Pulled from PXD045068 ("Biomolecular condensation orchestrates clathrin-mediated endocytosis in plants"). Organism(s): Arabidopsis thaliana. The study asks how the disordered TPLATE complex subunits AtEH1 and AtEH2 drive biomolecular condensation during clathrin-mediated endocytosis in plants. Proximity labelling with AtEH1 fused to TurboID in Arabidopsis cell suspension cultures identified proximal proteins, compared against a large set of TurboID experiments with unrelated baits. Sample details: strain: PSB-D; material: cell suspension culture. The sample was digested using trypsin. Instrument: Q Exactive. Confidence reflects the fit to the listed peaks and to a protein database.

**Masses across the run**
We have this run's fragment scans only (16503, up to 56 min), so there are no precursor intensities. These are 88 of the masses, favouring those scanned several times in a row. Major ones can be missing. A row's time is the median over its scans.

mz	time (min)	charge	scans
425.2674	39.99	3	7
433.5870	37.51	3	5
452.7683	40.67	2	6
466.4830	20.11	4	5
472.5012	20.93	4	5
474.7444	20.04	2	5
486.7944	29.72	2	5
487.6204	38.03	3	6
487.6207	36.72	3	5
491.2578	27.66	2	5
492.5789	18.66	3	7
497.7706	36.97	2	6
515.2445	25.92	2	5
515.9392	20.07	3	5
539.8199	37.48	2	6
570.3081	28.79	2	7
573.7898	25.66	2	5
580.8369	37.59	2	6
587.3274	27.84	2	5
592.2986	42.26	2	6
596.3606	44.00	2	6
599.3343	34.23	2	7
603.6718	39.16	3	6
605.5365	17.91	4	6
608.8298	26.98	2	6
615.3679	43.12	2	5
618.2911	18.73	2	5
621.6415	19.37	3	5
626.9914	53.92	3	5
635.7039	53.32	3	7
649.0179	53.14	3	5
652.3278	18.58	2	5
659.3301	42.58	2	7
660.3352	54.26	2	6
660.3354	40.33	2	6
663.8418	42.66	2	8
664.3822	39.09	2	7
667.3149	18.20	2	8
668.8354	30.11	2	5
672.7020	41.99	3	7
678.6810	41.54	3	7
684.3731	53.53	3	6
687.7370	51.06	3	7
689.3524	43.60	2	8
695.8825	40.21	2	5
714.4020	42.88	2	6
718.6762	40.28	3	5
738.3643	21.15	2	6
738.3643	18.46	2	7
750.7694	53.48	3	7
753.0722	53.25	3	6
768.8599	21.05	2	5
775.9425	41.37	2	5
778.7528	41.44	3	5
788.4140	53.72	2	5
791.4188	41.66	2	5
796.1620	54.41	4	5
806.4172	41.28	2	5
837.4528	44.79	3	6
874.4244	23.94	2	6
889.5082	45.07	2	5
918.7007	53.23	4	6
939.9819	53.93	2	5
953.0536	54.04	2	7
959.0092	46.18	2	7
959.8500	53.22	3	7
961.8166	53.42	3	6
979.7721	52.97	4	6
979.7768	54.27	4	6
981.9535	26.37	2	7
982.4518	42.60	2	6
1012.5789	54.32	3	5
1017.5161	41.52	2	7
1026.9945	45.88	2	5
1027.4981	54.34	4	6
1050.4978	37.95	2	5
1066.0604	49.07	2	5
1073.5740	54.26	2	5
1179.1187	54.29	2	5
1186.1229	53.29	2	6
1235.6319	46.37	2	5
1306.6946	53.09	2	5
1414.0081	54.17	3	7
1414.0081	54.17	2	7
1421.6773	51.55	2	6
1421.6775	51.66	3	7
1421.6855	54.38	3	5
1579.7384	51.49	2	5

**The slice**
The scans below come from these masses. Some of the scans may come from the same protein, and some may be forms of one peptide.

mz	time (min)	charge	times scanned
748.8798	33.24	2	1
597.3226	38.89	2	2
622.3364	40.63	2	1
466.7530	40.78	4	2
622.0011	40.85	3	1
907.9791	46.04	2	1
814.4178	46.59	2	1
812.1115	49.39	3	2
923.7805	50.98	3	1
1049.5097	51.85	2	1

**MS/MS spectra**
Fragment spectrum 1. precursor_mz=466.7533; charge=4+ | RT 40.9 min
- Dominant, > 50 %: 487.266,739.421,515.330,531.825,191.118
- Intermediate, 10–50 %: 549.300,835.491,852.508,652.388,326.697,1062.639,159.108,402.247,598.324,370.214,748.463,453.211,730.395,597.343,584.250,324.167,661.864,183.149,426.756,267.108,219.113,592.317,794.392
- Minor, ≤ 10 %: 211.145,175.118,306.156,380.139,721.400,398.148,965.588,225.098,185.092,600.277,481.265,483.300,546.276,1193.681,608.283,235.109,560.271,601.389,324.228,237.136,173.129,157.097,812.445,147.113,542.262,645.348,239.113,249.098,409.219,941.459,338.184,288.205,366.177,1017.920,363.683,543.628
Labelled peaks:
- 175.12: y1
- 288.21: y2
- 402.25: y3
- 515.33: y4
- 652.39: y5
- 326.70: y5++
- 739.42: y6
- 370.21: y6++
- 852.51: y7
- 426.76: y7++
- 965.59: y8
- 483.30: y8++
- 1062.64: y9
- 531.83: y9++
- 1193.68: y10
- 597.34: y10++
- 661.86: y11++
- 730.40: y12++
- 487.27: y12+++
- 549.30: y14+++
- 598.32: y15+++
- 219.11: b2
- 191.12: a2
- 183.15: internal PL-CO
- 211.15: internal PL
- 225.10: internal SH
- 235.11: internal FS
- 237.14: internal VH
- 239.11: internal HE-CO
- 249.10: internal HE-H2O
- 267.11: internal HE
- 306.16: internal SVH-H2O
- 324.17: internal SVH
- 324.23: internal PLL
- 338.18: internal LSH
- 366.18: internal VHE
- 380.14: internal HEM-H2O
- 398.15: internal HEM
- 453.21: internal SVHE
Proposed sequence: AFSVHEMPLLSHLNIR 99%

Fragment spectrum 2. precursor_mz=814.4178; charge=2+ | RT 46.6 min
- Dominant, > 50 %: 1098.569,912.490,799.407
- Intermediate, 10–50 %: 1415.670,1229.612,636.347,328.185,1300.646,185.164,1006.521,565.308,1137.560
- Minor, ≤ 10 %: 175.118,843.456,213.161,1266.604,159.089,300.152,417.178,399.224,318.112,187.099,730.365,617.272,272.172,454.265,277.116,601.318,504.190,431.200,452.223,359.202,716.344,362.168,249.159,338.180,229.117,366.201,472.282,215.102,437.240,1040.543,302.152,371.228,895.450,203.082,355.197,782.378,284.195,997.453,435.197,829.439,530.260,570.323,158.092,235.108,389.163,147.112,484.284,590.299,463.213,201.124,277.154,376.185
Labelled peaks:
- 175.12: y1
- 338.18: y2
- 452.22: y3
- 565.31: y4
- 636.35: y5
- 799.41: y6
- 912.49: y7
- 1098.57: y8
- 1229.61: y9
- 1300.65: y10
- 1415.67: y11
- 213.16: b2
- 328.19: b3
- 399.22: b4
- 530.26: b5
- 716.34: b6
- 158.09: y1-NH3
- 435.20: y3-NH3
- 782.38: y6-NH3
- 185.16: a2
- 371.23: a4
- 201.12: internal LD-CO
- 203.08: internal AM
- 229.12: internal LD
- 235.11: internal YA
- 249.16: internal LY-CO
- 277.15: internal LY
- 300.15: internal LDA
- 318.11: internal DAM
- 389.16: internal AMW
- 504.19: internal DAMW
- 159.09: immonium W
Proposed sequence: VLDAMWLYALNYR 99%

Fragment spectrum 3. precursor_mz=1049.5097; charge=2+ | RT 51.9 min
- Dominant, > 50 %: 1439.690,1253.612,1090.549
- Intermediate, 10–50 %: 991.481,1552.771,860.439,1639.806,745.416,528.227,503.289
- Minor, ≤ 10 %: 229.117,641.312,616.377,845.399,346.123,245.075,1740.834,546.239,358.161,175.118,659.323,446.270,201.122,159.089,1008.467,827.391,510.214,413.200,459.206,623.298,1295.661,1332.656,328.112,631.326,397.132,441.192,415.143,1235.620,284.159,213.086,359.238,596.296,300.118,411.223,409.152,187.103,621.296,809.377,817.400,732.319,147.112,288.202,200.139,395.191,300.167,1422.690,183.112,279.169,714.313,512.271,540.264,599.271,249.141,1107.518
Labelled peaks:
- 175.12: y1
- 288.20: y2
- 359.24: y3
- 446.27: y4
- 503.29: y5
- 616.38: y6
- 745.42: y7
- 860.44: y8
- 991.48: y9
- 1090.55: y10
- 1253.61: y11
- 1439.69: y12
- 1552.77: y13
- 1639.81: y14
- 229.12: b2
- 358.16: b3
- 459.21: b4
- 546.24: b5
- 659.32: b6
- 845.40: b7
- 1008.47: b8
- 1107.52: b9
- 441.19: b4-H2O
- 528.23: b5-H2O
- 641.31: b6-H2O
- 827.39: b7-H2O
- 201.12: a2
- 631.33: a6
- 817.40: a7
- 245.08: internal DE
- 300.17: internal LW
- 328.11: internal DET-H2O
- 346.12: internal DET
- 159.09: immonium W
Proposed sequence: LDETSLWYVMDELGSALR 99%

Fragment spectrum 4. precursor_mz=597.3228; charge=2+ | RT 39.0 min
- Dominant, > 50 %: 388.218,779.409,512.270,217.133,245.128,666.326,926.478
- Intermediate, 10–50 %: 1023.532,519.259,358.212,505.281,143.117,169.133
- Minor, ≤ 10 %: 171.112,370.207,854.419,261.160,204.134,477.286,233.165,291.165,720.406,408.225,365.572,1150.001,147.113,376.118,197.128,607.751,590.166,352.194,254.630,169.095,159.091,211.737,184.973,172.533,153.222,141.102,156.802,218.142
Labelled peaks:
- 147.11: y1
- 204.13: y2
- 291.17: y3
- 388.22: y4
- 519.26: y5
- 666.33: y6
- 779.41: y7
- 926.48: y8
- 1023.53: y9
- 512.27: y9++
- 171.11: b2
- 370.21: y4-H2O
- 143.12: a2
- 141.10: internal AP-CO
- 169.10: internal AP
- 217.13: internal PF-CO
- 233.17: internal FL-CO
- 245.13: internal PF
- 261.16: internal FL
- 358.21: internal PFL
- 408.23: internal FLF
- 505.28: internal PFLF
Proposed sequence: VAPFLFMPSGK 99%

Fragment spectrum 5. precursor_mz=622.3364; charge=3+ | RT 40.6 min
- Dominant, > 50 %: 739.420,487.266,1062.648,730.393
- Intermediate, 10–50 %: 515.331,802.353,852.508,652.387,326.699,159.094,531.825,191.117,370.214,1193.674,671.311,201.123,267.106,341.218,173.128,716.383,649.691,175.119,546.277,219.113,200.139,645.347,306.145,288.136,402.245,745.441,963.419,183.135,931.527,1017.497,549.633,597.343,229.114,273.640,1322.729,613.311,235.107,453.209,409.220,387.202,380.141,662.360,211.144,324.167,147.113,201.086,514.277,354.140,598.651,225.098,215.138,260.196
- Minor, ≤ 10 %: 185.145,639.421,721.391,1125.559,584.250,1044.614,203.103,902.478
Labelled peaks:
- 175.12: y1
- 402.25: y3
- 515.33: y4
- 652.39: y5
- 326.70: y5++
- 739.42: y6
- 370.21: y6++
- 852.51: y7
- 1062.65: y9
- 531.83: y9++
- 1193.67: y10
- 597.34: y10++
- 1322.73: y11
- 730.39: y12++
- 219.11: b2
- 306.15: b3
- 671.31: b6
- 802.35: b7
- 1125.56: b10
- 1044.61: y9-H2O
- 721.39: y12-H2O++
- 288.14: b3-H2O
- 387.20: b4-H2O
- 191.12: a2
- 173.13: internal LS-CO
- 201.12: internal LS
- 211.14: internal PL
- 225.10: internal SH
- 235.11: internal FS
- 324.17: internal SVH
- 341.22: internal LNI
- 453.21: internal SVHE
Proposed sequence: AFSVHEMPLLSHLNIR selected as M+1 99%

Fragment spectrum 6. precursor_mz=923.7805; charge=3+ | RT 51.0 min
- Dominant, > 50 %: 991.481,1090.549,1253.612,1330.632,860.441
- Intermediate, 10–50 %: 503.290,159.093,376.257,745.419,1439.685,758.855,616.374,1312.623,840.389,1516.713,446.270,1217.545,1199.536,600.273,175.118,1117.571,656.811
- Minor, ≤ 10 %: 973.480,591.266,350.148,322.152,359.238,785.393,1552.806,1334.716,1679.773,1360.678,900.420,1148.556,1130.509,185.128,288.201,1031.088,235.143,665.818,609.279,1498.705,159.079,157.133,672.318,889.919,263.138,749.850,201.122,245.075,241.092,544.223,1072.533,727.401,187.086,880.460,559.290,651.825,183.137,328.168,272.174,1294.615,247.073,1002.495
Against scan 3, the neutral mass is about 671.31 Da heavier. The peaks in common include scan 3's y5, y6, y7, y8, y9, y10, y11 and y12. Moved by the same mass: that scan's b2 to 900.42 (b8 here), b4 to 1130.51 (b10 here), b5 to 1217.55 (b11 here), b6 to 1330.63 (b12 here), b7 to 1516.71 (b13 here).
Labelled peaks:
- 175.12: y1
- 288.20: y2
- 359.24: y3
- 446.27: y4
- 503.29: y5
- 616.37: y6
- 745.42: y7
- 860.44: y8
- 991.48: y9
- 1090.55: y10
- 1253.61: y11
- 1439.69: y12
- 185.13: b2
- 544.22: b5
- 672.32: b6
- 785.39: b7
- 900.42: b8
- 1130.51: b10
- 1217.55: b11
- 609.28: b11++
- 1330.63: b12
- 665.82: b12++
- 1516.71: b13
- 758.86: b13++
- 1679.77: b14
- 840.39: b14++
- 889.92: b15++
- 727.40: y7-H2O
- 973.48: y9-H2O
- 1072.53: y10-H2O
- 1199.54: b11-H2O
- 600.27: b11-H2O++
- 1312.62: b12-H2O
- 656.81: b12-H2O++
- 1498.71: b13-H2O
- 749.85: b13-H2O++
- 157.13: a2
- 201.12: internal SL
- 235.14: internal YV-CO
- 245.08: internal DE
- 247.07: internal MD
- 263.14: internal YV
- 322.15: internal WY-CO
- 350.15: internal WY
- 159.09: immonium W
Proposed sequence: LADDEKLDETSLWYVMDELGSALR 99%

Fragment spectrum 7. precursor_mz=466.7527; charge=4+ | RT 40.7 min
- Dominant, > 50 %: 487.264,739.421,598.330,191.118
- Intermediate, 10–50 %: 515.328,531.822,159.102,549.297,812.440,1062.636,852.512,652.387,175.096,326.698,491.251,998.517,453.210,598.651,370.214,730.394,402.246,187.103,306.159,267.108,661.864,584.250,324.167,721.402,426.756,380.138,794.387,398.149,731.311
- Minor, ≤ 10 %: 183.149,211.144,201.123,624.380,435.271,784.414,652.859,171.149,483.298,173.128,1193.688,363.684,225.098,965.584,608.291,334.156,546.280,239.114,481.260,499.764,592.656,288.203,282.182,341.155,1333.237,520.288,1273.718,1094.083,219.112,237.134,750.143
Same precursor as scan 1 and at about the same time. The peaks in common include scan 1's y8++, y9, y9++, y10, y11++, y12++, y12+++ and y14+++.
Labelled peaks:
- 288.20: y2
- 402.25: y3
- 515.33: y4
- 652.39: y5
- 326.70: y5++
- 739.42: y6
- 370.21: y6++
- 852.51: y7
- 426.76: y7++
- 965.58: y8
- 483.30: y8++
- 1062.64: y9
- 531.82: y9++
- 1193.69: y10
- 661.86: y11++
- 730.39: y12++
- 487.26: y12+++
- 520.29: y13+++
- 549.30: y14+++
- 219.11: b2
- 721.40: y6-H2O
- 652.86: y11-H2O++
- 191.12: a2
- 173.13: internal LS-CO
- 183.15: internal PL-CO
- 201.12: internal LS
- 211.14: internal PL
- 225.10: internal SH
- 237.13: internal VH
- 239.11: internal HE-CO
- 267.11: internal HE
- 324.17: internal SVH
- 380.14: internal HEM-H2O
- 398.15: internal HEM
- 453.21: internal SVHE
Proposed sequence: AFSVHEMPLLSHLNIR 99%

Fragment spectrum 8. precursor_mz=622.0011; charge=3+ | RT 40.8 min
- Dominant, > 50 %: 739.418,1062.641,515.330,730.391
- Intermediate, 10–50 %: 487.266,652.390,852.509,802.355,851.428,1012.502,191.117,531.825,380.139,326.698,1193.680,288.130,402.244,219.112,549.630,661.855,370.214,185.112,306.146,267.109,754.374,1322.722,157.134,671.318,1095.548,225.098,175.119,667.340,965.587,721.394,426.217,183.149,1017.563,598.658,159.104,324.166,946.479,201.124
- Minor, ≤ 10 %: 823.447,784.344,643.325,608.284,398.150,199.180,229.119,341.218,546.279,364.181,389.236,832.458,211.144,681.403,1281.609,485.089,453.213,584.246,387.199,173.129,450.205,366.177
Same neutral mass as scan 7, at another charge and at about the same time. Shared peaks include that scan's y6, y6++, y7, y8, y9, y9++, y10 and y12++.
Labelled peaks:
- 175.12: y1
- 402.24: y3
- 515.33: y4
- 652.39: y5
- 326.70: y5++
- 739.42: y6
- 370.21: y6++
- 852.51: y7
- 965.59: y8
- 1062.64: y9
- 531.83: y9++
- 1193.68: y10
- 1322.72: y11
- 730.39: y12++
- 823.45: y14++
- 219.11: b2
- 306.15: b3
- 671.32: b6
- 802.36: b7
- 450.21: b8++
- 1012.50: b9
- 721.39: y12-H2O++
- 288.13: b3-H2O
- 387.20: b4-H2O
- 784.34: b7-H2O
- 191.12: a2
- 173.13: internal LS-CO
- 183.15: internal PL-CO
- 201.12: internal LS
- 211.14: internal PL
- 225.10: internal SH
- 267.11: internal HE
- 324.17: internal SVH
- 341.22: internal LNI
- 366.18: internal VHE
- 380.14: internal HEM-H2O
- 398.15: internal HEM
Proposed sequence: AFSVHEMPLLSHLNIR 99%

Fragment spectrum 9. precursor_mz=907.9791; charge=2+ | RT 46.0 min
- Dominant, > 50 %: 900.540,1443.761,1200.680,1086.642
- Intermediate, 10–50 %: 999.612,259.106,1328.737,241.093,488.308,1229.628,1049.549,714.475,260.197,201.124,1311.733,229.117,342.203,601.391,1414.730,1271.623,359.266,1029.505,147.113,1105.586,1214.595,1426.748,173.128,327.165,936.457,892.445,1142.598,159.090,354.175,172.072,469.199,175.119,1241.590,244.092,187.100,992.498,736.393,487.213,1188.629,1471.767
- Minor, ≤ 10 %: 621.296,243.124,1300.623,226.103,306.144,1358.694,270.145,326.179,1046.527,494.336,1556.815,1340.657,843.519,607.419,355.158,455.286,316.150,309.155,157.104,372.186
Labelled peaks:
- 147.11: y1
- 260.20: y2
- 359.27: y3
- 488.31: y4
- 601.39: y5
- 714.48: y6
- 843.52: y7
- 900.54: y8
- 999.61: y9
- 1086.64: y10
- 1200.68: y11
- 1328.74: y12
- 1443.76: y13
- 172.07: b2
- 259.11: b3
- 372.19: b4
- 487.21: b5
- 1426.75: y13-NH3
- 241.09: b3-H2O
- 354.18: b4-H2O
- 355.16: b4-NH3
- 469.20: b5-H2O
- 173.13: internal SL-CO
- 201.12: internal SL
- 229.12: internal LD
- 244.09: internal DQ
- 316.15: internal SLD
- 342.20: internal LEV
- 455.29: internal LLEV
Proposed sequence: GNSLDQNSVGELLEVLK 99%

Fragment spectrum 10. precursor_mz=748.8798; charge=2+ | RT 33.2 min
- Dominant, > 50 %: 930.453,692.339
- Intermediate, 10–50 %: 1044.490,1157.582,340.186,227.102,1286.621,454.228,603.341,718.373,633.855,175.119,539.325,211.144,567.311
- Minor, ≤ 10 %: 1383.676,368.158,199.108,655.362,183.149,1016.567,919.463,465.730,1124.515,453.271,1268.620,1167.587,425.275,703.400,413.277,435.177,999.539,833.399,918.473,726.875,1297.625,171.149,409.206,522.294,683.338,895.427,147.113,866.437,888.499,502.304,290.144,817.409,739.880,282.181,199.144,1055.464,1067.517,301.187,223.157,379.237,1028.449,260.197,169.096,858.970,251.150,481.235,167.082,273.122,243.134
Labelled peaks:
- 175.12: y1
- 290.14: y2
- 502.30: y4
- 603.34: y5
- 718.37: y6
- 833.40: y7
- 930.45: y8
- 465.73: y8++
- 1044.49: y9
- 1157.58: y10
- 1286.62: y11
- 1383.68: y12
- 692.34: y12++
- 211.14: b2
- 340.19: b3
- 453.27: b4
- 567.31: b5
- 273.12: y2-NH3
- 1268.62: y11-H2O
- 683.34: y12-H2O++
- 183.15: a2
- 425.28: a4
- 739.88: precursor-H2O++
- 199.11: internal PE-CO
- 227.10: internal PE
- 243.13: internal EL
- 454.23: internal PELN
Proposed sequence: IPELNPDDTLVDR 99%
Another precursor seems to contribute: TEHIQSGLEELIK (2+), giving y1 147.11, y2 260.20, b3 368.16, b8 866.44, y8 888.50, y9 1016.57, b10 1124.52

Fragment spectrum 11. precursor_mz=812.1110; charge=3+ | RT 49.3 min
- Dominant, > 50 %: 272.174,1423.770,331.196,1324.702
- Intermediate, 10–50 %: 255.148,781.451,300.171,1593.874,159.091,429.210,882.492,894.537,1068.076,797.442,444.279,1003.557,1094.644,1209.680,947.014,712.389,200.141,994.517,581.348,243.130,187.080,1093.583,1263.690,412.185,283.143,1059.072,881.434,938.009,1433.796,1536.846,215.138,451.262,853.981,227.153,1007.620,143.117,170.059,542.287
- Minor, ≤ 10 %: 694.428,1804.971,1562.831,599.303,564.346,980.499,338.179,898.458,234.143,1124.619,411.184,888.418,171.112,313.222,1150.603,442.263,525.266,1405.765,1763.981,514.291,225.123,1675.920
Labelled peaks:
- 234.14: y2
- 331.20: y3
- 444.28: y4
- 781.45: y7
- 894.54: y8
- 1007.62: y9
- 1094.64: y10
- 1209.68: y11
- 1324.70: y12
- 1423.77: y13
- 712.39: y13++
- 1536.85: y14
- 1593.87: y15
- 797.44: y15++
- 853.98: y16++
- 1763.98: y17
- 882.49: y17++
- 947.01: y18++
- 1003.56: y19++
- 1068.08: y20++
- 1124.62: y21++
- 300.17: b2
- 429.21: b3
- 898.46: b8
- 1405.77: y13-H2O
- 938.01: y18-H2O++
- 1059.07: y20-H2O++
- 272.17: a2
- 143.12: internal GL-CO
- 171.11: internal GL
- 338.18: internal SLH
- 451.26: internal LSLH
- 159.09: immonium W
Proposed sequence: WLELEGLGIVDDSLLSLHLPSK 99%

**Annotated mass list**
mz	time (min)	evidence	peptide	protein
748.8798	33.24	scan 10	IPELNPDDTLVDR	Tubulin--tyrosine ligase-like protein 12 SET-like domain-containing protein (A0A5S9WV66)
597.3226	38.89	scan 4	VAPFLFMPSGK	Tubulin--tyrosine ligase-like protein 12 SET-like domain-containing protein (A0A5S9WV66)
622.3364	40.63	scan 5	AFSVHEMPLLSHLNIR selected as M+1	Tubulin--tyrosine ligase-like protein 12 SET-like domain-containing protein (A0A5S9WV66)
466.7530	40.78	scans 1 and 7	AFSVHEMPLLSHLNIR	Tubulin--tyrosine ligase-like protein 12 SET-like domain-containing protein (A0A5S9WV66)
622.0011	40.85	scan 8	AFSVHEMPLLSHLNIR	Tubulin--tyrosine ligase-like protein 12 SET-like domain-containing protein (A0A5S9WV66)
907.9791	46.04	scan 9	GNSLDQNSVGELLEVLK	Tubulin--tyrosine ligase-like protein 12 SET-like domain-containing protein (A0A5S9WV66)
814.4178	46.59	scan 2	VLDAMWLYALNYR	Tubulin--tyrosine ligase-like protein 12 SET-like domain-containing protein (A0A5S9WV66)
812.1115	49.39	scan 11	WLELEGLGIVDDSLLSLHLPSK	Tubulin--tyrosine ligase-like protein 12 SET-like domain-containing protein (A0A5S9WV66)
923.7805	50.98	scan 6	LADDEKLDETSLWYVMDELGSALR	Tubulin--tyrosine ligase-like protein 12 SET-like domain-containing protein (A0A5S9WV66)
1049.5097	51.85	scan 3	LDETSLWYVMDELGSALR	Tubulin--tyrosine ligase-like protein 12 SET-like domain-containing protein (A0A5S9WV66)

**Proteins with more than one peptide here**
- Scans 1, 2, 3, 4, 5, 6, 7, 8, 9, 10 and 11: 8 peptides of Tubulin--tyrosine ligase-like protein 12 SET-like domain-containing protein (C24_LOCUS6686, A0A5S9WV66). These scans cover residues 145-166, 282-314, 371-420 and 429-439 of its 857 residues.